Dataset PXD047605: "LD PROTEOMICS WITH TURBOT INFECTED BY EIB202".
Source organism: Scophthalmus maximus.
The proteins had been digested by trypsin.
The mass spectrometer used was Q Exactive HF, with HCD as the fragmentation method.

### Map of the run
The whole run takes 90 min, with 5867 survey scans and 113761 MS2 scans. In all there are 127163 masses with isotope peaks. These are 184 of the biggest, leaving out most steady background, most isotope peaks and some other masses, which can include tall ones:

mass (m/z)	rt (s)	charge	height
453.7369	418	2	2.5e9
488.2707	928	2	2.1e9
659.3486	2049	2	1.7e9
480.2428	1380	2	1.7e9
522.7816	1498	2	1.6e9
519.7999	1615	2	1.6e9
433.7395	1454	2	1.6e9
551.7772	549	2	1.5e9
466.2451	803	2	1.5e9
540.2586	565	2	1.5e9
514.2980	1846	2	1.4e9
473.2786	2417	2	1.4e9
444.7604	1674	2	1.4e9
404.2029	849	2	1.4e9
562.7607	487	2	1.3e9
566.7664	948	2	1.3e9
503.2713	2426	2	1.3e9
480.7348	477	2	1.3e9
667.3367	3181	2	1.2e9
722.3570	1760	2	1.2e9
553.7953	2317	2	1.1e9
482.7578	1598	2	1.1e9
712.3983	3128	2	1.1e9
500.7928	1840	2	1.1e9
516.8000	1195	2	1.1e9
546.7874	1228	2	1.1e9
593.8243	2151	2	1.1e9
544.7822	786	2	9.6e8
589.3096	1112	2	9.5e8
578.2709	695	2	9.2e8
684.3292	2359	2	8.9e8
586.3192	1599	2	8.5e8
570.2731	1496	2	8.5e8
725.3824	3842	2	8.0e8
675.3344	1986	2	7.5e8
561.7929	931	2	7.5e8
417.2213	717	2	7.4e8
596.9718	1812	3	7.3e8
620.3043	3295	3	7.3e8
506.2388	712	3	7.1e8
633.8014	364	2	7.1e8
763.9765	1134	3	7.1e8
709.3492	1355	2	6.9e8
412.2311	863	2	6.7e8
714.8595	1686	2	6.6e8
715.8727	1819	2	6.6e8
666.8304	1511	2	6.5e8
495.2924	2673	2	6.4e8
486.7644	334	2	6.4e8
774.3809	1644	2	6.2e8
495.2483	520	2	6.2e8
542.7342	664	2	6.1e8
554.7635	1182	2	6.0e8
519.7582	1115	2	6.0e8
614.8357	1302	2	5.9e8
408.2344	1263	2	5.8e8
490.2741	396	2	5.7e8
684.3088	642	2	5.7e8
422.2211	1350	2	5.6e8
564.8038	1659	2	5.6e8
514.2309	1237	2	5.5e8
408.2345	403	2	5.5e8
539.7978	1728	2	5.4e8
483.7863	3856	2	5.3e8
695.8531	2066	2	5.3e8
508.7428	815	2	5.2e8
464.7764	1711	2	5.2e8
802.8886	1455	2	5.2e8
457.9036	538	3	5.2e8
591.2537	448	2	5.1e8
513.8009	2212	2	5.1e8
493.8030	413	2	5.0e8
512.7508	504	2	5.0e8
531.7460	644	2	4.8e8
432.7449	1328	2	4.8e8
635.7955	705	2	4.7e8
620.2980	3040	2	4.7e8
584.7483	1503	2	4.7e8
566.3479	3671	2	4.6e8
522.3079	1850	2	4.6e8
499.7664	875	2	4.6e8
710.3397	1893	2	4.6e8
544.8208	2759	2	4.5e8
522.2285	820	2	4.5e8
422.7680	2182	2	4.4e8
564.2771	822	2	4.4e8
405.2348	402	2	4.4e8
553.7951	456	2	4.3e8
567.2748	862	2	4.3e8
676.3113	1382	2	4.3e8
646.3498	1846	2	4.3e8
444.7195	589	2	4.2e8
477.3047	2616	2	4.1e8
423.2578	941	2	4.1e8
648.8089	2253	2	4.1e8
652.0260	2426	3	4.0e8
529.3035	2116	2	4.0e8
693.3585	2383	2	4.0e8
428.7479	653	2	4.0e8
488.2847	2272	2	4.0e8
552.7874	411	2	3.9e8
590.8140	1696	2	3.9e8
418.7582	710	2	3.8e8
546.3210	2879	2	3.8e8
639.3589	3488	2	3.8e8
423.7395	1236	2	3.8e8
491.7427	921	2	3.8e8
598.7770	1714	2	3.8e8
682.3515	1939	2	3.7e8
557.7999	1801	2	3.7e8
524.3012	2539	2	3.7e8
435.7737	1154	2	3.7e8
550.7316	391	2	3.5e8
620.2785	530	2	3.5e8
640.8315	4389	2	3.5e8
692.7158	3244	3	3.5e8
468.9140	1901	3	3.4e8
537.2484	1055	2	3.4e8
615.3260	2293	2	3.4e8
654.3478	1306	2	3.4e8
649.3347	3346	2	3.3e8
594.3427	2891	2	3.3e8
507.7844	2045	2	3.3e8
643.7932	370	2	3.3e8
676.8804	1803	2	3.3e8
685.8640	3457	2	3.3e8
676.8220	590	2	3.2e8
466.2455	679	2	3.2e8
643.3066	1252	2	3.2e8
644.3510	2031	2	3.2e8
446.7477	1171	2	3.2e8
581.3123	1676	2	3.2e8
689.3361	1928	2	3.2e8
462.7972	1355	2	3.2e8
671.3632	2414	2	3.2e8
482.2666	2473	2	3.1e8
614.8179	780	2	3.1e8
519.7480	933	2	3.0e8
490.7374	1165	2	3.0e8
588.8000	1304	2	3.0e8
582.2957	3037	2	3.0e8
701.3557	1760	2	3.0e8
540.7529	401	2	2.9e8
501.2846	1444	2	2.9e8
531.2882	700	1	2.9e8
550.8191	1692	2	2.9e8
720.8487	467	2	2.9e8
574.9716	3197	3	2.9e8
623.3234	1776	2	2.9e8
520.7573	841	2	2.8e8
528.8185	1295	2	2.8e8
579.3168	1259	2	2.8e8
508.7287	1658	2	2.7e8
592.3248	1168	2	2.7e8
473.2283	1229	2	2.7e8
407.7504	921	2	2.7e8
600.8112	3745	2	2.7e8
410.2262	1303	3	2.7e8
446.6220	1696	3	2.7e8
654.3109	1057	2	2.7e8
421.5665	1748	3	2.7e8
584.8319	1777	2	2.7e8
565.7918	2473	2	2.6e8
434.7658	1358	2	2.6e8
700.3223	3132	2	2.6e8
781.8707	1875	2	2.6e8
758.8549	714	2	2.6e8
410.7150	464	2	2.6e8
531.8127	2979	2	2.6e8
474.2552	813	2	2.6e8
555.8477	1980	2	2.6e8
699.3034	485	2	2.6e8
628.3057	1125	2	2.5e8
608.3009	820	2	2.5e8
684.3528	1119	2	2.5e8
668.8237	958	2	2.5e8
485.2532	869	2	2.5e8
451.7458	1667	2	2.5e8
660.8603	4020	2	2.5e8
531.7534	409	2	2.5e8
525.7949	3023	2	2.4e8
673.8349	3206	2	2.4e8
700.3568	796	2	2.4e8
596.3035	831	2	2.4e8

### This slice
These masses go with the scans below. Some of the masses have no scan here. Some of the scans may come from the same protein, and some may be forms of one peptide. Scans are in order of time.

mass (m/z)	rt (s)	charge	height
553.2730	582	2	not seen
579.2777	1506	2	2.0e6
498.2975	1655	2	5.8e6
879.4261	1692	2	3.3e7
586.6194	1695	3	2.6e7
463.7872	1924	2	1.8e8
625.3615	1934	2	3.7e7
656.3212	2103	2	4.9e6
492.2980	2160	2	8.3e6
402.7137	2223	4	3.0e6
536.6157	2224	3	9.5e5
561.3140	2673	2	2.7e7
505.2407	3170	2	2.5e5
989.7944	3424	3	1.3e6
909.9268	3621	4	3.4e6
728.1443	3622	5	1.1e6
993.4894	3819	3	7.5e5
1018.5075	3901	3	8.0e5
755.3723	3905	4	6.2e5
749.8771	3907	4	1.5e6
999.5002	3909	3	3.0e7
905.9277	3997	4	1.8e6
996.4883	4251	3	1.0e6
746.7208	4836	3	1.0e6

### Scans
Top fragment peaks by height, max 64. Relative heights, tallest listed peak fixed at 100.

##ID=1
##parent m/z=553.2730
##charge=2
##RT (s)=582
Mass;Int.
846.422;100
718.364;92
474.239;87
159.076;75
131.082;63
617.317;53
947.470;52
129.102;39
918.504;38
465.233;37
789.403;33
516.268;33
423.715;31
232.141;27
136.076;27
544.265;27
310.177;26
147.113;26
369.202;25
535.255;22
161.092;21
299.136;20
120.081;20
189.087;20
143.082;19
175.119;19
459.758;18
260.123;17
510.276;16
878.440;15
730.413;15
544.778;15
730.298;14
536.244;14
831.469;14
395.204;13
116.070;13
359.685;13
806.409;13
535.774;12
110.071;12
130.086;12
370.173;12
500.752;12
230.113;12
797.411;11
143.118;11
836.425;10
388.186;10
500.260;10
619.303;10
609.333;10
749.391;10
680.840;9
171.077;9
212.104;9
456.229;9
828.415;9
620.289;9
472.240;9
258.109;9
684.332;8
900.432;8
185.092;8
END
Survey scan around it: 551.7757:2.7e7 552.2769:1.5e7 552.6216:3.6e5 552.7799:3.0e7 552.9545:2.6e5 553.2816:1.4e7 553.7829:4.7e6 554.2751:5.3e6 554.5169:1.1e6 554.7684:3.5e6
Suggested sequence: SATGATTFHGR
Conf.: confident
Lower-ranked matches: n/a
From: Multifunctional fusion protein (SLC25A38, A0A2U9CRC4)
Fragment annotation:
175.119,y1
232.141,y2
369.202,y3
516.268,y4
617.317,y5
718.364,y6
359.685,y6²⁺
789.403,y7
395.204,y7²⁺
846.422,y8
423.715,y8²⁺
947.470,y9
474.239,y9²⁺
159.076,b2
260.123,b3
388.186,b5
828.415,y8-H2O
465.233,y9-H2O²⁺
500.752,y10-H2O²⁺
299.136,b4-H2O
370.173,b5-H2O
131.082,a2
544.265,precursor-H2O²⁺
212.104,ATG-H2O internal
230.113,ATG internal
110.071,immonium H
120.081,immonium F

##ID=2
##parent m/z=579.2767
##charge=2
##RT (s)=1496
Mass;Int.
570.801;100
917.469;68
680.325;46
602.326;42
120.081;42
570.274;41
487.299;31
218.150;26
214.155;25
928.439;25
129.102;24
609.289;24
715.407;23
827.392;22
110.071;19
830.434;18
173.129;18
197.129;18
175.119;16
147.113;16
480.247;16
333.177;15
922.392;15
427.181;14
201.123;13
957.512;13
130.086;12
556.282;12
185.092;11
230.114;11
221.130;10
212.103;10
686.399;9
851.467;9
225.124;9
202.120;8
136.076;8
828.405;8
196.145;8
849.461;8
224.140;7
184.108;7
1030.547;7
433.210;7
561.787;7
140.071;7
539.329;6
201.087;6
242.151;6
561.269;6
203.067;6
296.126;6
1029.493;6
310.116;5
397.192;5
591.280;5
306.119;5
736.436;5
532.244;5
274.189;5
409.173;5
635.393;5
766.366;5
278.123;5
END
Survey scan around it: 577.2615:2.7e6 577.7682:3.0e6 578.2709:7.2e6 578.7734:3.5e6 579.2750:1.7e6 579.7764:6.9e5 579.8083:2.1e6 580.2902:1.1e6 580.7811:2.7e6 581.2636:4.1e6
Suggested sequence: QTTFAEFDAK
Conf.: confident
Lower-ranked matches: n/a
From: Carbonic anhydrase (F2P81_001081, A0A6A4TSY8)
Fragment annotation:
147.113,y1
218.150,y2
333.177,y3
480.247,y4
609.289,y5
680.325,y6
827.392,y7
928.439,y8
1029.493,y9
230.114,b2
129.102,y1-H2O
130.086,y1-NH3
201.123,y2-NH3
591.280,y5-H2O
212.103,b2-H2O
532.244,b5-NH3
922.392,b8-H2O
202.120,a2
570.274,precursor-H2O²⁺
120.081,immonium F
Likely interfering peptide: QLSDLDGGVVR [z=2] - y1 175.119, b2 242.151, y2 274.189, y5 487.299, y6 602.326, y7 715.407, y8 830.434, y9 917.469, y10 1030.547

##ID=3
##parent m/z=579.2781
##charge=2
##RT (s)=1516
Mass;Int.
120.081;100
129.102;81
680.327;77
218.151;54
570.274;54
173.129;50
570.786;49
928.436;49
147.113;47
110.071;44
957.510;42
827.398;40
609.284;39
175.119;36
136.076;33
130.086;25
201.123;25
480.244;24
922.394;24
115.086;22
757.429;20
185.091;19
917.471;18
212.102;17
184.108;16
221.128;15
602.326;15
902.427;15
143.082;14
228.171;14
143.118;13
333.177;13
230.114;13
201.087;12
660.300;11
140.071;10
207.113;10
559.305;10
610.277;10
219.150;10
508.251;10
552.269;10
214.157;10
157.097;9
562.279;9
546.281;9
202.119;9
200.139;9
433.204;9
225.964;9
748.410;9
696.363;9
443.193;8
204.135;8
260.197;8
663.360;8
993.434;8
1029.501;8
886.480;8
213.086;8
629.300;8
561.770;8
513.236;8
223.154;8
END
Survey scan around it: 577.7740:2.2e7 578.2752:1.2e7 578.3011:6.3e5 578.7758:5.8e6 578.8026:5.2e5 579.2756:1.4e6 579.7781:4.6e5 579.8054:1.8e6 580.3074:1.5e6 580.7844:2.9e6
Same precursor as scan 2 and at about the same time. The peaks in common include scan 2's y2, y3, y4, y5, y6, y7, y8 and y9.
Suggested sequence: QTTFAEFDAK
Conf.: confident
Lower-ranked matches: n/a
From: Carbonic anhydrase (F2P81_001081, A0A6A4TSY8)
Fragment annotation:
147.113,y1
218.151,y2
333.177,y3
480.244,y4
609.284,y5
680.327,y6
827.398,y7
928.436,y8
1029.501,y9
230.114,b2
129.102,y1-H2O
130.086,y1-NH3
200.139,y2-H2O
201.123,y2-NH3
212.102,b2-H2O
213.086,b2-NH3
660.300,b6-H2O
922.394,b8-H2O
993.434,b9-H2O
202.119,a2
570.274,precursor-H2O²⁺
201.087,AE internal
120.081,immonium F

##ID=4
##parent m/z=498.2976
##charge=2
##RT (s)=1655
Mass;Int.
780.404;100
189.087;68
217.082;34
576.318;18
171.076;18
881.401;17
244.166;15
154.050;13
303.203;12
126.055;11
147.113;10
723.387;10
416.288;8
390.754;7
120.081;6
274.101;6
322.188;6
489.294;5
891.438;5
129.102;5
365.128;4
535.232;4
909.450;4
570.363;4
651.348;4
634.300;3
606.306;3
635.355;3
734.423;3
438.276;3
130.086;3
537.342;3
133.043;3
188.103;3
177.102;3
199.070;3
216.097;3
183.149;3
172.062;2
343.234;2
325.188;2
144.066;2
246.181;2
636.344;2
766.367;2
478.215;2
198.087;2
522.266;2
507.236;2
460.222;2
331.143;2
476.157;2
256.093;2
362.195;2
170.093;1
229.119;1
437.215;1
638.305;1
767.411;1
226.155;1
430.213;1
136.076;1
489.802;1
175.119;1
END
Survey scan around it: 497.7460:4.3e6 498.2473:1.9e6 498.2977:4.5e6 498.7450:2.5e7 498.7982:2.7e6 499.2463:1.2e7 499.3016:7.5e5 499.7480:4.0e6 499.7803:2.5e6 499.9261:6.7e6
Suggested sequence: QSPINIVPK
Conf.: fairly confident
Lower-ranked matches: n/a
From: Carbonic anhydrase (F2P81_001081, A0A6A4TSY8)
Fragment annotation:
147.113,y1
244.166,y2
343.234,y3
570.363,y5
390.754,y7²⁺
216.097,b2
129.102,y1-H2O
130.086,y1-NH3
226.155,y2-H2O
198.087,b2-H2O
199.070,b2-NH3
522.266,b5-H2O
635.355,b6-H2O
734.423,b7-H2O
188.103,a2
489.294,precursor-H2O²⁺
Likely interfering peptide: SEGFC[+57.0215]LGVK [z=2] - b2 217.082, y2 246.181, y3 303.203, y4 416.288, y5 576.318, y6 723.387, y7 780.404, y8 909.450

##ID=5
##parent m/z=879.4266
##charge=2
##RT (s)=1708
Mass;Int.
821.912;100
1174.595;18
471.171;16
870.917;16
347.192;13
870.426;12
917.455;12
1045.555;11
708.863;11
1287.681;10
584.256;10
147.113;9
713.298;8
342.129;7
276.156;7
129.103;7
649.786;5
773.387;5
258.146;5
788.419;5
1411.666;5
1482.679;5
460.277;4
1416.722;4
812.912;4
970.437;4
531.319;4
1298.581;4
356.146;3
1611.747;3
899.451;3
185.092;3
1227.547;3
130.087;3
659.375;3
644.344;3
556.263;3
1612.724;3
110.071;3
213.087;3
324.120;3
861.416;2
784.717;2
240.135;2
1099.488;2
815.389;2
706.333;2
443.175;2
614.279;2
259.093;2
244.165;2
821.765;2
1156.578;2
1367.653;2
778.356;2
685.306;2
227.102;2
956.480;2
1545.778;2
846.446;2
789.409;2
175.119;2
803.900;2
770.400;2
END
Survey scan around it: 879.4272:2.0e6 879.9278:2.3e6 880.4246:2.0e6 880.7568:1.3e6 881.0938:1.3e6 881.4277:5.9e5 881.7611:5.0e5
Suggested sequence: DPEEIEKEEQALAEK
Conf.: confident
Lower-ranked matches: n/a
From: Multifunctional fusion protein (SLC25A38, A0A2U9CRC4)
Fragment annotation:
147.113,y1
276.156,y2
347.192,y3
460.277,y4
531.319,y5
659.375,y6
788.419,y7
917.455,y8
1045.555,y9
1174.595,y10
1287.681,y11
644.344,y11²⁺
1416.722,y12
708.863,y12²⁺
1545.778,y13
773.387,y13²⁺
821.912,y14²⁺
213.087,b2
342.129,b3
471.171,b4
584.256,b5
713.298,b6
970.437,b8
1099.488,b9
1227.547,b10
614.279,b10²⁺
1298.581,b11
649.786,b11²⁺
1411.666,b12
706.333,b12²⁺
1482.679,b13
1611.747,b14
129.103,y1-H2O
130.087,y1-NH3
258.146,y2-H2O
770.400,y7-H2O
899.451,y8-H2O
1156.578,y10-H2O
812.912,y14-H2O²⁺
324.120,b3-H2O
185.092,a2
443.175,a4
556.263,a5
685.306,a6
870.426,precursor-H2O²⁺
870.917,precursor-NH3²⁺
227.102,PE internal
259.093,EE internal
356.146,PEE internal

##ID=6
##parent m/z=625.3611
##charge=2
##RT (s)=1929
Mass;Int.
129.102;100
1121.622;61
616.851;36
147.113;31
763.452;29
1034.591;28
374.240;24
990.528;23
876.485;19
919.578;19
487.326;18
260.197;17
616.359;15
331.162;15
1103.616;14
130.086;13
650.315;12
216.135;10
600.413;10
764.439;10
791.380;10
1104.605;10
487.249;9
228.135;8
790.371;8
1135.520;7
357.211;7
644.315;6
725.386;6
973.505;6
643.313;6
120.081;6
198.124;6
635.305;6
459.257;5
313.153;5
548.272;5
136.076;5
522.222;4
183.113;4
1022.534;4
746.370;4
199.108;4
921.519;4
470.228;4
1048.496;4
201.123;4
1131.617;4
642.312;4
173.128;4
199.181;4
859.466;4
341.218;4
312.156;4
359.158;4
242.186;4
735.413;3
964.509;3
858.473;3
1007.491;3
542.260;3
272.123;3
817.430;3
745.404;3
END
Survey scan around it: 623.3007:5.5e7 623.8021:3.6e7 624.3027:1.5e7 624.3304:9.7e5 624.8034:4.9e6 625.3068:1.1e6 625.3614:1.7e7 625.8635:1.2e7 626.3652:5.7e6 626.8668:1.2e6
Suggested sequence: KSDGVYIINLK
Conf.: confident
Lower-ranked matches: n/a
From: Multifunctional fusion protein (SLC25A38, A0A2U9CRC4)
Fragment annotation:
147.113,y1
260.197,y2
374.240,y3
487.326,y4
600.413,y5
1034.591,y9
1121.622,y10
216.135,b2
331.162,b3
487.249,b5
650.315,b6
876.485,b8
990.528,b9
1103.616,b10
129.102,y1-H2O
130.086,y1-NH3
242.186,y2-H2O
357.211,y3-NH3
1104.605,y10-NH3
198.124,b2-H2O
199.108,b2-NH3
313.153,b3-H2O
470.228,b5-NH3
746.370,b7-NH3
858.473,b8-H2O
859.466,b8-NH3
973.505,b9-NH3
459.257,a5
616.359,precursor-H2O²⁺
616.851,precursor-NH3²⁺
228.135,IN internal
272.123,DGV internal
341.218,IIN internal
359.158,SDGV internal
136.076,immonium Y

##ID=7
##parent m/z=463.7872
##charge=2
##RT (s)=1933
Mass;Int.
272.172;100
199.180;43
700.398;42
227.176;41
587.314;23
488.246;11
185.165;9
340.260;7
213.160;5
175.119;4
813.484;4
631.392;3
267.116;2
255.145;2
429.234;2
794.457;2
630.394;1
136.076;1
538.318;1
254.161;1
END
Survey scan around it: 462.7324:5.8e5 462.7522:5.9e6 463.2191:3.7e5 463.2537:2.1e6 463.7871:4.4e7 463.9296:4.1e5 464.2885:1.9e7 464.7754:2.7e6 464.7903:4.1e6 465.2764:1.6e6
Suggested sequence: LLIVTDPR
Conf.: confident
Lower-ranked matches: n/a
From: Multifunctional fusion protein (SLC25A38, A0A2U9CRC4)
Fragment annotation:
175.119,y1
272.172,y2
488.246,y4
587.314,y5
700.398,y6
813.484,y7
227.176,b2
340.260,b3
254.161,y2-H2O
255.145,y2-NH3
199.180,a2
185.165,IV-CO internal
213.160,IV internal
429.234,IVTD internal

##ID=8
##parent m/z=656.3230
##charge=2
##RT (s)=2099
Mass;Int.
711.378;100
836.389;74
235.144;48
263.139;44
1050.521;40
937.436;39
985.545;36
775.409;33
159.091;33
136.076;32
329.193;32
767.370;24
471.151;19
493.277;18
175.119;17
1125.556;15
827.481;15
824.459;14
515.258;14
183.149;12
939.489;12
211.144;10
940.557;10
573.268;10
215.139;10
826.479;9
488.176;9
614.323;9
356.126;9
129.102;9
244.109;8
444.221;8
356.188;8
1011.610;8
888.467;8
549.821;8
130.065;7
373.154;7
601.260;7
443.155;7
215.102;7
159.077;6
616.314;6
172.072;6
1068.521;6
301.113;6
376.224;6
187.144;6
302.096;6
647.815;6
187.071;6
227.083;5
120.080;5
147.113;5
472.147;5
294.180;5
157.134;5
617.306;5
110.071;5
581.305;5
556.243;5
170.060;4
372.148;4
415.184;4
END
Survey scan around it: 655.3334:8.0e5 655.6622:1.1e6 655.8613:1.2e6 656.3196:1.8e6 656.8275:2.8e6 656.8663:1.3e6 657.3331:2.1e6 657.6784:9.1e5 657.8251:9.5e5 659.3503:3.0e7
Suggested sequence: WGEDLPVAN[+0.9840]GPR
Conf.: confident
Lower-ranked matches: n/a
From: Carbonic anhydrase (F2P81_001081, A0A6A4TSY8)
Fragment annotation:
175.119,y1
329.193,y3
444.221,y4
515.258,y5
614.323,y6
711.378,y7
356.188,y7²⁺
824.459,y8
939.489,y9
1068.521,y10
1125.556,y11
244.109,b2
373.154,b3
488.176,b4
601.260,b5
1050.521,y10-H2O
573.268,a5
647.815,precursor-NH3²⁺
302.096,GED internal
415.184,GEDL internal
159.091,immonium W

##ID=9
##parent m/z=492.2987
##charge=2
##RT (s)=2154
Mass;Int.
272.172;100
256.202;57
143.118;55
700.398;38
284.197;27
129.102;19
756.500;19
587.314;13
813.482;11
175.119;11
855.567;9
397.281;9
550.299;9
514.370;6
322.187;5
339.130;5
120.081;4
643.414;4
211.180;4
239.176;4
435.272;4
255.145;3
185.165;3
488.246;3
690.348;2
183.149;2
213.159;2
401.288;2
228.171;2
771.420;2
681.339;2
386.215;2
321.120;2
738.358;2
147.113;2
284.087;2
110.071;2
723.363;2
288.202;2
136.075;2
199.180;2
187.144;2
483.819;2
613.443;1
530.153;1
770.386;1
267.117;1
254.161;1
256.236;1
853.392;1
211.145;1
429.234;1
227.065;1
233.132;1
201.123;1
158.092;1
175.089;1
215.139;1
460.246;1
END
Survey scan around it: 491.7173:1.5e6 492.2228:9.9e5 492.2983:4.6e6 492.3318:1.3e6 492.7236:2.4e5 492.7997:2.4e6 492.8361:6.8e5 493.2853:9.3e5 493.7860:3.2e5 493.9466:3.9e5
Relative to scan 7, this peptide measures about 57.02 Da heavier. Recurring here: scan 7's y1, y2, y4, y5, y6 and y7. Shifted by that mass: scan 7's b2 to 284.197, b3 to 397.281.
Suggested sequence: [+57.0215]-LLIVTDPR
Conf.: fairly confident
Lower-ranked matches: n/a
From: Multifunctional fusion protein (SLC25A38, A0A2U9CRC4)
Fragment annotation:
175.119,y1
272.172,y2
488.246,y4
587.314,y5
700.398,y6
813.482,y7
284.197,b2
397.281,b3
158.092,y1-NH3
254.161,y2-H2O
255.145,y2-NH3
143.118,a1
256.202,a2
185.165,IV-CO internal
201.123,VT internal
213.159,IV internal
429.234,IVTD internal

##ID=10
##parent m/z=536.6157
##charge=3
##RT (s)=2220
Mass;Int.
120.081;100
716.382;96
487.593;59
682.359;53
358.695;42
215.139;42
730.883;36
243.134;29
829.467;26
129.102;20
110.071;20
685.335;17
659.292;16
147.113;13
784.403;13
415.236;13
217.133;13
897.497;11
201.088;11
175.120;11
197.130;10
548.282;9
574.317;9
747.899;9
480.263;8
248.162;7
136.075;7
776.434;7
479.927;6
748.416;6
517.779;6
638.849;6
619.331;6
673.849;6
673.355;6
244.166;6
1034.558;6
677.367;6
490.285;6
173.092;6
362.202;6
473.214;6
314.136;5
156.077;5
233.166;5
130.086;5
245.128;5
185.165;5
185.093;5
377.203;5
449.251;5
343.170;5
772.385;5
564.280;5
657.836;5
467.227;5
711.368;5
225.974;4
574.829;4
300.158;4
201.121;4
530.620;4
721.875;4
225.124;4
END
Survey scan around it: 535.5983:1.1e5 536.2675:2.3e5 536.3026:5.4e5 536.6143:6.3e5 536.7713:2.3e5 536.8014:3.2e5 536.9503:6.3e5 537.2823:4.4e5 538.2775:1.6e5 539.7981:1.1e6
Suggested sequence: FPSELHLVHWNTK
Conf.: confident
Lower-ranked matches: n/a
From: Carbonic anhydrase (F2P81_001081, A0A6A4TSY8)
Fragment annotation:
147.113,y1
248.162,y2
362.202,y3
548.282,y4
685.335,y5
343.170,y5²⁺
784.403,y6
897.497,y7
449.251,y7²⁺
1034.558,y8
517.779,y8²⁺
574.317,y9²⁺
638.849,y10²⁺
682.359,y11²⁺
730.883,y12²⁺
487.593,y12³⁺
245.128,b2
129.102,y1-H2O
130.086,y1-NH3
173.092,y3-NH3²⁺
673.355,y11-H2O²⁺
673.849,y11-NH3²⁺
721.875,y12-H2O²⁺
217.133,a2
530.620,precursor-H2O³⁺
185.093,PS internal
314.136,PSE internal
467.227,SELH internal
564.280,PSELH internal
110.071,immonium H
120.081,immonium F
Likely interfering peptide: EILPELTEK [z=2] - b2 243.134, y3 377.203, y4 490.285, y5 619.331, y6 716.382, y7 829.467

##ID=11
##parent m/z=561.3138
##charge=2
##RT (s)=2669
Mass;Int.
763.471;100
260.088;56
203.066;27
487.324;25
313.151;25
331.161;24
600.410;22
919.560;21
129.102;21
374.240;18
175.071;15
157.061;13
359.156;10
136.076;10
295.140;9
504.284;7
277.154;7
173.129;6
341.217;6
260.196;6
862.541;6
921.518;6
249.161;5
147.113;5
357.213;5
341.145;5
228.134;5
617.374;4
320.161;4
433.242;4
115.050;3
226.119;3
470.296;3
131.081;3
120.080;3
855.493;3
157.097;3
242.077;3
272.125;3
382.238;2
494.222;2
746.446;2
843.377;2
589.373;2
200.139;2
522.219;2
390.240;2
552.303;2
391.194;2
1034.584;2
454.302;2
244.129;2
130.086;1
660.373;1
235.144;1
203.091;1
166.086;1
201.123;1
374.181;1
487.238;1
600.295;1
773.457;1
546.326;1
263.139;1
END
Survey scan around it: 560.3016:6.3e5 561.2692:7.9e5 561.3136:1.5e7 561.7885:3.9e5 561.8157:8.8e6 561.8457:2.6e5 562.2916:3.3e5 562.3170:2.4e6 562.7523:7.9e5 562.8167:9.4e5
Compared with scan 6, the neutral mass is about 128.09 Da lighter. Shared peaks include that scan's y1, y2, y3, y4, y5 and y9. Shifted by that mass: scan 6's b3 to 203.066 (b2 here), b5 to 359.156 (b4 here), b6 to 522.219 (b5 here).
Suggested sequence: SDGVYIINLK
Conf.: confident
Lower-ranked matches: n/a
From: Multifunctional fusion protein (SLC25A38, A0A2U9CRC4)
Fragment annotation:
147.113,y1
260.196,y2
374.240,y3
487.324,y4
600.410,y5
763.471,y6
382.238,y6²⁺
862.541,y7
919.560,y8
1034.584,y9
203.066,b2
260.088,b3
359.156,b4
522.219,b5
129.102,y1-H2O
130.086,y1-NH3
357.213,y3-NH3
470.296,y4-NH3
746.446,y6-NH3
242.077,b3-H2O
341.145,b4-H2O
175.071,a2
331.161,a4
494.222,a5
552.303,precursor-H2O²⁺
157.097,GV internal
200.139,IN-CO internal
228.134,IN internal
235.144,VY-CO internal
249.161,YI-CO internal
263.139,VY internal
272.125,DGV internal
277.154,YI internal
320.161,GVY internal
341.217,IIN internal
390.240,YII internal
433.242,GVYI internal
454.302,IINL internal
504.284,YIIN internal
136.076,immonium Y

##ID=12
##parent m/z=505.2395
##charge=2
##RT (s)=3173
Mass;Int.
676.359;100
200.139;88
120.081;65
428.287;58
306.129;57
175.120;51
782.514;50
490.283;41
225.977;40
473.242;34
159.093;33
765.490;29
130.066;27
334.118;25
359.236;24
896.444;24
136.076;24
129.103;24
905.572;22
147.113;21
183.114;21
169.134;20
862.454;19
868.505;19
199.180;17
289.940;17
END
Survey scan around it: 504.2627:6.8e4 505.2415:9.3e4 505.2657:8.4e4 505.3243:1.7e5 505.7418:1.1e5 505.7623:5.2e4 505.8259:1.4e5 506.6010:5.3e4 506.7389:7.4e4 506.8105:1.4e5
Suggested sequence: M[+15.9949]WWMLAR
Conf.: confident
Lower-ranked matches: n/a
From: Multifunctional fusion protein (SLC25A38, A0A2U9CRC4)
Fragment annotation:
175.120,y1
359.236,y3
490.283,y4
676.359,y5
862.454,y6
334.118,b2
306.129,a2
473.242,precursor-CH4SO²⁺
159.093,immonium W

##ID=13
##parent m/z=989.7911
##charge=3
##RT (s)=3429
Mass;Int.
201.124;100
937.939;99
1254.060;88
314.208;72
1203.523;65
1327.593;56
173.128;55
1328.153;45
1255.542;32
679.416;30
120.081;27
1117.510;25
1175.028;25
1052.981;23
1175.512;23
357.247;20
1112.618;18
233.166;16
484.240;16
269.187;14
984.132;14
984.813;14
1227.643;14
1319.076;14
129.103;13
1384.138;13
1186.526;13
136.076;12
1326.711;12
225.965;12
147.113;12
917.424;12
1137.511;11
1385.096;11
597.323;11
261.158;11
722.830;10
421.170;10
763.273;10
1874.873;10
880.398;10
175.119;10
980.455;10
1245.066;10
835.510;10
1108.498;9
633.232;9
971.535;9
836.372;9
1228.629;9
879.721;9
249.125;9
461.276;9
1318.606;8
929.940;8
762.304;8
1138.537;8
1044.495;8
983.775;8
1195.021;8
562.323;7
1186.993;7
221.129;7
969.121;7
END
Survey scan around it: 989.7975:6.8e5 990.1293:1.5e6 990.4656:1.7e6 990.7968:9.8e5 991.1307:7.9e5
Suggested sequence: SLLFTGDEETPC[+57.0215]C[+57.0215]MVDNYRPPQPLK
Conf.: confident
Lower-ranked matches: n/a
From: Carbonic anhydrase (F2P81_001081, A0A6A4TSY8)
Fragment annotation:
147.113,y1
357.247,y3
679.416,y6
835.510,y7
1112.618,y9
1227.643,y10
1326.711,y11
1874.873,y15
937.939,y15²⁺
1052.981,y17²⁺
1117.510,y18²⁺
1175.028,y19²⁺
1203.523,y20²⁺
1254.060,y21²⁺
1327.593,y22²⁺
1384.138,y23²⁺
201.124,b2
314.208,b3
461.276,b4
562.323,b5
129.103,y1-H2O
880.398,y14-H2O²⁺
1108.498,y18-H2O²⁺
1195.021,y20-NH3²⁺
1245.066,y21-H2O²⁺
1318.606,y22-H2O²⁺
1319.076,y22-NH3²⁺
173.128,a2
983.775,precursor-H2O³⁺
984.132,precursor-NH3³⁺
221.129,FT-CO internal
233.166,LF-CO internal
249.125,FT internal
261.158,LF internal
421.170,FTGD internal
120.081,immonium F
136.076,immonium Y

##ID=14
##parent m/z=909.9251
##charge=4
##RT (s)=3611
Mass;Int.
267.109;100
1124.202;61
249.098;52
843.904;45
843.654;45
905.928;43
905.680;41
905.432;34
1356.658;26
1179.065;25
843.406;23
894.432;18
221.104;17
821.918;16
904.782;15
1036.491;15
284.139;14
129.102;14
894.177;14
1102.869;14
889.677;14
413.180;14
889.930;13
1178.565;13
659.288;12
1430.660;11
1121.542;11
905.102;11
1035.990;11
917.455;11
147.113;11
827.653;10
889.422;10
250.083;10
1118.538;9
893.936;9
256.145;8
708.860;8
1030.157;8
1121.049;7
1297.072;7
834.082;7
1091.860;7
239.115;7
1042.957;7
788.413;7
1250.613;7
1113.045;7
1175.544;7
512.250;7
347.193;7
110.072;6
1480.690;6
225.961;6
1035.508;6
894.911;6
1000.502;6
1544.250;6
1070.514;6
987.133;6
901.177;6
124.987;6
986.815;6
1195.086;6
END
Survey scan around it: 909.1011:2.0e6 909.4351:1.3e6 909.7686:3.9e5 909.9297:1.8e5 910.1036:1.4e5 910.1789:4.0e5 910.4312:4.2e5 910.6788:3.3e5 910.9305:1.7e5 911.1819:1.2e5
Against scan 5, this peptide measures about 1878.83 Da heavier. The peaks in common include scan 5's y1, y3, y7, y8, y12²⁺ and y14²⁺.
Suggested sequence: EHPWEVM[+15.9949]PDLYFYRDPEEIEKEEQALAEK
Conf.: fairly confident
Lower-ranked matches: n/a
From: Multifunctional fusion protein (SLC25A38, A0A2U9CRC4)
Fragment annotation:
147.113,y1
347.193,y3
788.413,y7
917.455,y8
708.860,y12²⁺
821.918,y14²⁺
1250.613,y20²⁺
834.082,y20³⁺
1356.658,y22²⁺
904.782,y22³⁺
986.815,y24³⁺
1544.250,y25²⁺
1091.860,y26³⁺
1124.202,y27³⁺
843.406,y27⁴⁺
267.109,b2
129.102,y1-H2O
249.098,b2-H2O
239.115,a2
905.432,precursor-H2O⁴⁺
905.680,precursor-NH3⁴⁺
256.145,PW-CO internal
284.139,PW internal
413.180,PWE internal
512.250,PWEV internal
659.288,PWEVM[+15.9949] internal
110.072,immonium H
843.654,y27⁴⁺ M+1
843.904,y27⁴⁺ M+2
905.928,precursor-NH3⁴⁺ M+1

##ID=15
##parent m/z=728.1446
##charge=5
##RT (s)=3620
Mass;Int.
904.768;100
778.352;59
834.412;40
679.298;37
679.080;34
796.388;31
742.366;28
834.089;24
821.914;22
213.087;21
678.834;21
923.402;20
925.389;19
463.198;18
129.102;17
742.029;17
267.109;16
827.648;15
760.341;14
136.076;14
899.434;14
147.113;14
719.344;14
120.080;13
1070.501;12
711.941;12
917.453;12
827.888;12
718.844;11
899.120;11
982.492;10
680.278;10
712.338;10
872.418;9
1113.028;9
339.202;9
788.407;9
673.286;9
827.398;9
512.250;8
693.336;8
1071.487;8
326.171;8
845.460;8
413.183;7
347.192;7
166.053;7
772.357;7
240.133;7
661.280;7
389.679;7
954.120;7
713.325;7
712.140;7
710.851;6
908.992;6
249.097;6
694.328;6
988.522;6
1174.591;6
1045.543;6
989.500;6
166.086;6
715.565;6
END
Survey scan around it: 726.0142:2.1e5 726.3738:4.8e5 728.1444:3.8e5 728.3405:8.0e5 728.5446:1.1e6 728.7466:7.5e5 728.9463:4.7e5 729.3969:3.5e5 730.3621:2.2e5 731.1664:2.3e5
Same neutral mass as scan 14, in a different charge state and at about the same time. Recurring here: scan 14's b2, y1, y3, y7, y8, y14²⁺, y20³⁺ and y22³⁺.
Suggested sequence: EHPWEVM[+15.9949]PDLYFYRDPEEIEKEEQALAEK
Conf.: confident
Lower-ranked matches: n/a
From: Multifunctional fusion protein (SLC25A38, A0A2U9CRC4)
Fragment annotation:
147.113,y1
347.192,y3
788.407,y7
917.453,y8
1045.543,y9
1174.591,y10
821.914,y14²⁺
742.029,y18³⁺
796.388,y19³⁺
834.089,y20³⁺
872.418,y21³⁺
904.768,y22³⁺
267.109,b2
778.352,b6
389.679,b6²⁺
925.389,b7
463.198,b7²⁺
129.102,y1-H2O
899.434,y8-H2O
249.097,b2-H2O
661.280,b5-H2O
760.341,b6-H2O
213.087,PD internal
326.171,PDL internal
413.183,PWE internal
512.250,PWEV internal
120.080,immonium F
136.076,immonium Y
742.366,y18³⁺ M+1
Likely interfering peptide: DHINLPGIAGVNPLVGPNDDR [z=3] - y6 673.286, y7 772.357, y9 982.492, b10 988.522

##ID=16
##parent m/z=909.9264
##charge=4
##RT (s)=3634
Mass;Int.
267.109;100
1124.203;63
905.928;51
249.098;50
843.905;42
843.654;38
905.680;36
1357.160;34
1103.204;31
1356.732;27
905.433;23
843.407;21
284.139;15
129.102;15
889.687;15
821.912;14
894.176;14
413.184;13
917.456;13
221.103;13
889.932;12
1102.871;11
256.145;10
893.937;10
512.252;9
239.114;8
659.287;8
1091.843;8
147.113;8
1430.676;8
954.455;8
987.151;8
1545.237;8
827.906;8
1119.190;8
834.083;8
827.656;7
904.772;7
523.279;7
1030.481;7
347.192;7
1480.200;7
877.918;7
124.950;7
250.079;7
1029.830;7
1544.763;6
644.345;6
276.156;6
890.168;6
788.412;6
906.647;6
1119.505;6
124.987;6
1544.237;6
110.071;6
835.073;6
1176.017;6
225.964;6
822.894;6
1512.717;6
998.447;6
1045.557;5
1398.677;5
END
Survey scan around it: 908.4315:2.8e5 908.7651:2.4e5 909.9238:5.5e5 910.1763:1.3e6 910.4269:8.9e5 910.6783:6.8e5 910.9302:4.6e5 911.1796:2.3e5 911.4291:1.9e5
Same precursor as scan 14 and at about the same time. The peaks in common include that scan's y8, y14²⁺, y20³⁺, y22³⁺, y25²⁺, y26³⁺, y27³⁺ and y27⁴⁺.
Suggested sequence: EHPWEVM[+15.9949]PDLYFYRDPEEIEKEEQALAEK
Conf.: fairly confident
Lower-ranked matches: n/a
From: Multifunctional fusion protein (SLC25A38, A0A2U9CRC4)
Fragment annotation:
147.113,y1
276.156,y2
347.192,y3
788.412,y7
917.456,y8
1045.557,y9
523.279,y9²⁺
644.345,y11²⁺
821.912,y14²⁺
834.083,y20³⁺
904.772,y22³⁺
1544.237,y25²⁺
1029.830,y25³⁺
1091.843,y26³⁺
1124.203,y27³⁺
843.407,y27⁴⁺
267.109,b2
129.102,y1-H2O
1030.481,y17-NH3²⁺
249.098,b2-H2O
239.114,a2
905.433,precursor-H2O⁴⁺
905.680,precursor-NH3⁴⁺
256.145,PW-CO internal
284.139,PW internal
413.184,PWE internal
512.252,PWEV internal
659.287,PWEVM[+15.9949] internal
110.071,immonium H
843.654,y27⁴⁺ M+1
843.905,y27⁴⁺ M+2
905.928,precursor-NH3⁴⁺ M+1

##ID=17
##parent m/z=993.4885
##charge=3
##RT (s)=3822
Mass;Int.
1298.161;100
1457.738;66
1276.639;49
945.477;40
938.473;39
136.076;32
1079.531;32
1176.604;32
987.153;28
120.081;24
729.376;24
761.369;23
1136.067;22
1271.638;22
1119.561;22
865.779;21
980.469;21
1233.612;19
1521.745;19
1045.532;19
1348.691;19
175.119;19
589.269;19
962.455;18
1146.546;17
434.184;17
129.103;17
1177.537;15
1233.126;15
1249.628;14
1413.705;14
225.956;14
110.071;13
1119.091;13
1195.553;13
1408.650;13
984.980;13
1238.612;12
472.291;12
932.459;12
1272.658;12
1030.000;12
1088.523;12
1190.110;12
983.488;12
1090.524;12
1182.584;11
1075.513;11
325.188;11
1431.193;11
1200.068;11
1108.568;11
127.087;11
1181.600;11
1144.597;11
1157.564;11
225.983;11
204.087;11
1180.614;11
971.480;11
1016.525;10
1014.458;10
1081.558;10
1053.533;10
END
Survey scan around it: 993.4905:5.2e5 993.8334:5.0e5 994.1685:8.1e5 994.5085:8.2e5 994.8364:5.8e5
Suggested sequence: AD[-18.0106]HQPLTEASYVNIPTIALC[+57.0215]NTDSPLR
Conf.: doubtful
Lower-ranked matches: n/a
From: Multifunctional fusion protein (SLC25A38, A0A2U9CRC4), if the peptide is right
Fragment annotation:
175.119,y1
472.291,y4
962.455,y8
1075.513,y9
1146.546,y10
1457.738,y13
729.376,y13²⁺
434.184,b4
1195.553,b11
1408.650,b13
1521.745,b14
761.369,b14²⁺
1108.568,y20-H2O²⁺
1014.458,b10-H2O
1177.537,b11-H2O
589.269,b11-H2O²⁺
325.188,NIP internal
110.071,immonium H
136.076,immonium Y

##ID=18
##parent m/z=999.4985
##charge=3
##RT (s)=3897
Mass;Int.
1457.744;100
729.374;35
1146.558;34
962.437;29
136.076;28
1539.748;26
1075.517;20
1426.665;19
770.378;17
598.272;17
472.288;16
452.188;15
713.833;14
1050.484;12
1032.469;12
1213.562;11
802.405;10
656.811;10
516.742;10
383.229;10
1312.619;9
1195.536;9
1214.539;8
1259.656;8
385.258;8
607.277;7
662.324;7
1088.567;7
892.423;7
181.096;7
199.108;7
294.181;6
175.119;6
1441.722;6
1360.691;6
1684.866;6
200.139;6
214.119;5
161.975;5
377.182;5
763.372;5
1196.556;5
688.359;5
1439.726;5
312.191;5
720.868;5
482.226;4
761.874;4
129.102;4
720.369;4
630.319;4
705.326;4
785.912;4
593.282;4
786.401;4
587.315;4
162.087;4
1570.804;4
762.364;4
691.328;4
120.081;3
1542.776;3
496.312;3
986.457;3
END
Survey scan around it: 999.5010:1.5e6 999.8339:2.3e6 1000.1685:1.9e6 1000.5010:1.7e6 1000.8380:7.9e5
Suggested sequence: ADHQPLTEASYVNIPTIALC[+57.0215]NTDSPLR
Conf.: confident
Lower-ranked matches: n/a
From: Multifunctional fusion protein (SLC25A38, A0A2U9CRC4)
Fragment annotation:
175.119,y1
385.258,y3
472.288,y4
587.315,y5
688.359,y6
802.405,y7
962.437,y8
1075.517,y9
1146.558,y10
1259.656,y11
630.319,y11²⁺
1360.691,y12
1457.744,y13
729.374,y13²⁺
785.912,y14²⁺
1684.866,y15
452.188,b4
662.324,b6
763.372,b7
892.423,b8
482.226,b9²⁺
1050.484,b10
1213.562,b11
607.277,b11²⁺
1312.619,b12
656.811,b12²⁺
1426.665,b13
713.833,b13²⁺
1539.748,b14
770.378,b14²⁺
1439.726,y13-H2O
720.369,y13-H2O²⁺
720.868,y13-NH3²⁺
1032.469,b10-H2O
516.742,b10-H2O²⁺
1195.536,b11-H2O
598.272,b11-H2O²⁺
705.326,b13-NH3²⁺
181.096,PT-H2O internal
199.108,PT internal
214.119,VN internal
294.181,PLT-H2O internal
312.191,PLT internal
377.182,YVN internal
383.229,PTIA internal
496.312,PTIAL internal
136.076,immonium Y

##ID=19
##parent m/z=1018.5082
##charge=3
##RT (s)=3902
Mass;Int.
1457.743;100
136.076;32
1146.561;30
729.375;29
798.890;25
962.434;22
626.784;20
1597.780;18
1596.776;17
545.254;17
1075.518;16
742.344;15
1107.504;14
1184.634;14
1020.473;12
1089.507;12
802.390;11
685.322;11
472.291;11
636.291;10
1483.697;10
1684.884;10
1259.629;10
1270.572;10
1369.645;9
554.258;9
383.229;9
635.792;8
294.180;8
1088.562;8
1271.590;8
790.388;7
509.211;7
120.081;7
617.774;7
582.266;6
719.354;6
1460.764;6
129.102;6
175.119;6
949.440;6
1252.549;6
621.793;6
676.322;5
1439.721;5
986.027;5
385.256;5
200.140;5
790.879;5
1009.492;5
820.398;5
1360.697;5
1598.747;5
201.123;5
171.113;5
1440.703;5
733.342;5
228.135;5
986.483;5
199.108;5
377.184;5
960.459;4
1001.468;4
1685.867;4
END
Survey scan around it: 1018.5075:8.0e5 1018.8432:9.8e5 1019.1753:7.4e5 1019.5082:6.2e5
Suggested sequence: ADH[+57.0215]QPLTEASYVNIPTIALC[+57.0215]NTDSPLR
Conf.: tentative
Lower-ranked matches: [+57.0215]-ADHQPLTEASYVNIPTIALC[+57.0215]NTDSPLR (doubtful); AD[+57.0215]HQPLTEASYVNIPTIALC[+57.0215]NTDSPLR (doubtful)
From: Multifunctional fusion protein (SLC25A38, A0A2U9CRC4), if the peptide is right
Fragment annotation for the first candidate:
175.119,y1
385.256,y3
472.291,y4
962.434,y8
1075.518,y9
1146.561,y10
1259.629,y11
1360.697,y12
1457.743,y13
729.375,y13²⁺
1684.884,y15
509.211,b4
719.354,b6
820.398,b7
949.440,b8
1020.473,b9
1107.504,b10
554.258,b10²⁺
1270.572,b11
635.792,b11²⁺
1369.645,b12
685.322,b12²⁺
1483.697,b13
742.344,b13²⁺
1596.776,b14
798.890,b14²⁺
228.135,y4-NH3²⁺
1439.721,y13-H2O
1440.703,y13-NH3
1089.507,b10-H2O
545.254,b10-H2O²⁺
1252.549,b11-H2O
626.784,b11-H2O²⁺
676.322,b12-H2O²⁺
733.342,b13-H2O²⁺
790.388,b14-NH3²⁺
171.113,PT-CO internal
199.108,PT internal
377.184,YVN internal
383.229,PTIA internal
136.076,immonium Y
636.291,b11²⁺ M+1
1597.780,b14 M+1

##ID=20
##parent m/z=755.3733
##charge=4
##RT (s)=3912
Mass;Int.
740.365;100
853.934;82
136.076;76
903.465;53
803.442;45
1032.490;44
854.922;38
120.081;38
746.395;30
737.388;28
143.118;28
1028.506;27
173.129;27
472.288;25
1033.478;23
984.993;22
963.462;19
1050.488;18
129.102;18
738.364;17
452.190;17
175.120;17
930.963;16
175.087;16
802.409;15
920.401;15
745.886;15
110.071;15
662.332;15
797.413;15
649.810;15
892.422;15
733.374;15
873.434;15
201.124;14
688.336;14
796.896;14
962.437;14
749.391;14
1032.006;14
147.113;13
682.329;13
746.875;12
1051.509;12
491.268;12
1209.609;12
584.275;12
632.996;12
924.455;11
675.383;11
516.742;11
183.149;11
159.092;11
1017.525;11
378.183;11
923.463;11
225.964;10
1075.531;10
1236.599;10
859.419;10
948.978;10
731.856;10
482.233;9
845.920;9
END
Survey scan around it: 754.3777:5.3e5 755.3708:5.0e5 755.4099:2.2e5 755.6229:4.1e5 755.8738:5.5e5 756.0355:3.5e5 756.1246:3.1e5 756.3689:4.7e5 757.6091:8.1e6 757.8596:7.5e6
Suggested sequence: none found

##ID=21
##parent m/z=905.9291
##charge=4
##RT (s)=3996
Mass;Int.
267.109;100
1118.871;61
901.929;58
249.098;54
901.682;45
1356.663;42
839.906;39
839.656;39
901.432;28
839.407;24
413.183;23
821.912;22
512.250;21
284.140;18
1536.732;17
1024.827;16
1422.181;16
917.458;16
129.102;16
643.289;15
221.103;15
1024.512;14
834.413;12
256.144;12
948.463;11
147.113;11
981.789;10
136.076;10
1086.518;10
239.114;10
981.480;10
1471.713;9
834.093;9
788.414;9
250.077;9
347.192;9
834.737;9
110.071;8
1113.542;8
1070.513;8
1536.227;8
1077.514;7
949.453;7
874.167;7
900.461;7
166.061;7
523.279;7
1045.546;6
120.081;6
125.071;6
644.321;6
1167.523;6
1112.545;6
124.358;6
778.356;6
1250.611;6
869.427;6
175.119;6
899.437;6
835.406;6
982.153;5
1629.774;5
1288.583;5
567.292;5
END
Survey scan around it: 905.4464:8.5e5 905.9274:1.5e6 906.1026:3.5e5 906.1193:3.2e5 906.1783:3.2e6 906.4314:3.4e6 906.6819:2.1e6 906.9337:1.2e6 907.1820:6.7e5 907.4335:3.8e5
Relative to scan 14, this peptide measures about 15.98 Da lighter. Shared peaks include scan 14's y1, y3, y7, y8, y14²⁺, y20²⁺, y20³⁺ and y22²⁺. Shifted by that mass, divided by the ion's charge: that scan's y24³⁺ to 981.480, y25²⁺ to 1536.227, y26³⁺ to 1086.518, y27³⁺ to 1118.871, y27⁴⁺ to 839.407.
Suggested sequence: EHPWEVMPDLYFYRDPEEIEKEEQALAEK
Conf.: confident
Lower-ranked matches: n/a
From: Multifunctional fusion protein (SLC25A38, A0A2U9CRC4)
Fragment annotation:
147.113,y1
347.192,y3
788.414,y7
917.458,y8
1045.546,y9
523.279,y9²⁺
821.912,y14²⁺
1112.545,y18²⁺
1250.611,y20²⁺
834.093,y20³⁺
1356.663,y22²⁺
1422.181,y23²⁺
948.463,y23³⁺
1471.713,y24²⁺
981.480,y24³⁺
1536.227,y25²⁺
1086.518,y26³⁺
1118.871,y27³⁺
839.407,y27⁴⁺
267.109,b2
778.356,b6
1167.523,b18²⁺
1288.583,b20²⁺
129.102,y1-H2O
899.437,y8-H2O
249.098,b2-H2O
239.114,a2
901.432,precursor-H2O⁴⁺
901.682,precursor-NH3⁴⁺
256.144,PW-CO internal
284.140,PW internal
413.183,PWE internal
512.250,PWEV internal
643.289,PWEVM internal
110.071,immonium H
120.081,immonium F
136.076,immonium Y
839.656,y27⁴⁺ M+1
839.906,y27⁴⁺ M+2
901.929,precursor-NH3⁴⁺ M+1
1536.732,y25²⁺ M+1

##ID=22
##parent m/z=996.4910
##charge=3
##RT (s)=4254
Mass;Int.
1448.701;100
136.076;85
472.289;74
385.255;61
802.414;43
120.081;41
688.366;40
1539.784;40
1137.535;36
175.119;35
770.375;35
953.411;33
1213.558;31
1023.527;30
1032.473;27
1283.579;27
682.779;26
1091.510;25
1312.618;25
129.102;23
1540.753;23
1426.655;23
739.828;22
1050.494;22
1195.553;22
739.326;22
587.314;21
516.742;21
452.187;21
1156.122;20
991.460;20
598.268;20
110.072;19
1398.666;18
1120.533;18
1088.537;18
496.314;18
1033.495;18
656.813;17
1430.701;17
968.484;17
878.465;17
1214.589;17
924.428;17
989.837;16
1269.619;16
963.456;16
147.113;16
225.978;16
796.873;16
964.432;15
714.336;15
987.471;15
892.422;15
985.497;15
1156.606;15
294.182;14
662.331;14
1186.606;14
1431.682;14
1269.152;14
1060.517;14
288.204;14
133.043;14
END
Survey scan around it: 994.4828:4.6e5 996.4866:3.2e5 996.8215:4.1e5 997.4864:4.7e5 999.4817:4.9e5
Relative to scan 18, the neutral mass is about 9.02 Da lighter. The peaks in common include scan 18's b13, b14²⁺, y1, y3, y4, y5, y6 and y7. Moved by the same mass: that scan's y8 to 953.411, y10 to 1137.535, y13 to 1448.701.
Suggested sequence: ADHQPLTEASYVNIPTIALC[+47.9847]NTDSPLR
Conf.: fairly confident
Lower-ranked matches: n/a
From: Multifunctional fusion protein (SLC25A38, A0A2U9CRC4)
Fragment annotation:
175.119,y1
288.204,y2
385.255,y3
472.289,y4
587.314,y5
688.366,y6
802.414,y7
953.411,y8
1137.535,y10
1448.701,y13
452.187,b4
662.331,b6
892.422,b8
963.456,b9
1050.494,b10
1213.558,b11
1312.618,b12
656.813,b12²⁺
1426.655,b13
770.375,b14²⁺
1430.701,y13-H2O
1431.682,y13-NH3
1032.473,b10-H2O
516.742,b10-H2O²⁺
1195.553,b11-H2O
598.268,b11-H2O²⁺
1398.666,b26-NH3²⁺
496.314,PTIAL internal
110.072,immonium H
136.076,immonium Y

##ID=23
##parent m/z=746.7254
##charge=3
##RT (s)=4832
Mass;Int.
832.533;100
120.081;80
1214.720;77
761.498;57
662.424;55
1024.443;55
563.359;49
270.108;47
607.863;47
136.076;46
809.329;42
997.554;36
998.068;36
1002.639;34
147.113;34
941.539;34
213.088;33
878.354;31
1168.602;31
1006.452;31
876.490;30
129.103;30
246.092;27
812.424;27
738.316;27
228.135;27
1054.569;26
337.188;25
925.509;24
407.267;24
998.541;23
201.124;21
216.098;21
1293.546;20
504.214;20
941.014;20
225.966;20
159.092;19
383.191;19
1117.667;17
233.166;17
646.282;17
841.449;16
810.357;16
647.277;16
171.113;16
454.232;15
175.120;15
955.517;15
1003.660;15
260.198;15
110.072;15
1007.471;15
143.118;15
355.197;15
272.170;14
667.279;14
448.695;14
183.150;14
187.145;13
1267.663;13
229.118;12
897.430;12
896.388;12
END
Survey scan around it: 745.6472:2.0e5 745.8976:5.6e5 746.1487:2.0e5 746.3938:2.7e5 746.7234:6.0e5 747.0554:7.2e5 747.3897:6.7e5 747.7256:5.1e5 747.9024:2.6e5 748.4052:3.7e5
Suggested sequence: YPSFGDAASQPDGLAVVGVFLK
Conf.: fairly confident
Lower-ranked matches: n/a
From: Carbonic anhydrase (F2P81_001081, A0A6A4TSY8)
Fragment annotation:
147.113,y1
260.198,y2
407.267,y3
563.359,y5
662.424,y6
761.498,y7
832.533,y8
1002.639,y10
1117.667,y11
1214.720,y12
607.863,y12²⁺
667.279,b6
738.316,b7
896.388,b9
1024.443,b10
1293.546,b13
129.103,y1-H2O
143.118,GL-CO internal
171.113,GL internal
213.088,PD internal
216.098,SQ internal
270.108,PDG internal
454.232,PDGLA internal
504.214,PSFGD internal
120.081,immonium F
136.076,immonium Y

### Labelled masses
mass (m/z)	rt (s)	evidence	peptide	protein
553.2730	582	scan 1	SATGATTFHGR	SLC25A38
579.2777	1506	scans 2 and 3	QTTFAEFDAK	Carbonic anhydrase (A0A6A4TSY8)
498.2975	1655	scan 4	QSPINIVPK	Carbonic anhydrase (A0A6A4TSY8)
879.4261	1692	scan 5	DPEEIEKEEQALAEK	SLC25A38
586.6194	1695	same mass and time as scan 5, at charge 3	DPEEIEKEEQALAEK	SLC25A38
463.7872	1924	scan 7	LLIVTDPR	SLC25A38
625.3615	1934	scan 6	KSDGVYIINLK	SLC25A38
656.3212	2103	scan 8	WGEDLPVAN[+0.9840]GPR	Carbonic anhydrase (A0A6A4TSY8)
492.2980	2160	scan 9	[+57.0215]-LLIVTDPR	SLC25A38
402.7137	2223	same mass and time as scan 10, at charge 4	FPSELHLVHWNTK	Carbonic anhydrase (A0A6A4TSY8)
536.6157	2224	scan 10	FPSELHLVHWNTK	Carbonic anhydrase (A0A6A4TSY8)
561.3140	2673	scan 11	SDGVYIINLK	SLC25A38
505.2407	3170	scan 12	M[+15.9949]WWMLAR	SLC25A38
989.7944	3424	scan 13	SLLFTGDEETPC[+57.0215]C[+57.0215]MVDNYRPPQPLK	Carbonic anhydrase (A0A6A4TSY8)
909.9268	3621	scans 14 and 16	EHPWEVM[+15.9949]PDLYFYRDPEEIEKEEQALAEK	SLC25A38
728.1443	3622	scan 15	EHPWEVM[+15.9949]PDLYFYRDPEEIEKEEQALAEK	SLC25A38
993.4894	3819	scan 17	AD[-18.0106]HQPLTEASYVNIPTIALC[+57.0215]NTDSPLR (only a guess)	SLC25A38, if the peptide is right
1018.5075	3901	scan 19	ADH[+57.0215]QPLTEASYVNIPTIALC[+57.0215]NTDSPLR (only a guess)	SLC25A38, if the peptide is right
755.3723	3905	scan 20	unlabelled	-
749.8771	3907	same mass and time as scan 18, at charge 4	ADHQPLTEASYVNIPTIALC[+57.0215]NTDSPLR	SLC25A38
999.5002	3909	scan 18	ADHQPLTEASYVNIPTIALC[+57.0215]NTDSPLR	SLC25A38
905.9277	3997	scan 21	EHPWEVMPDLYFYRDPEEIEKEEQALAEK	SLC25A38
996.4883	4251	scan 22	ADHQPLTEASYVNIPTIALC[+47.9847]NTDSPLR	SLC25A38
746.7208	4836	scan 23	YPSFGDAASQPDGLAVVGVFLK	Carbonic anhydrase (A0A6A4TSY8)

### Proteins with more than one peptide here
- Scans 1, 5, 6, 7, 9, 11, 12, 14, 15, 16, 18, 21 and 22: 8 peptides of Multifunctional fusion protein (SLC25A38, A0A2U9CRC4). These scans cover residues 335-345, 385-395, 414-448, 467-473 and 485-513 of its 594 residues. Scans 17 and 19 may belong here too.
- Scans 2, 3, 4, 8, 10, 13 and 23: 6 peptides of Carbonic anhydrase (F2P81_001081, A0A6A4TSY8). These scans cover residues 16-36, 114-148, 172-181 and 227-251 of its 1069 residues.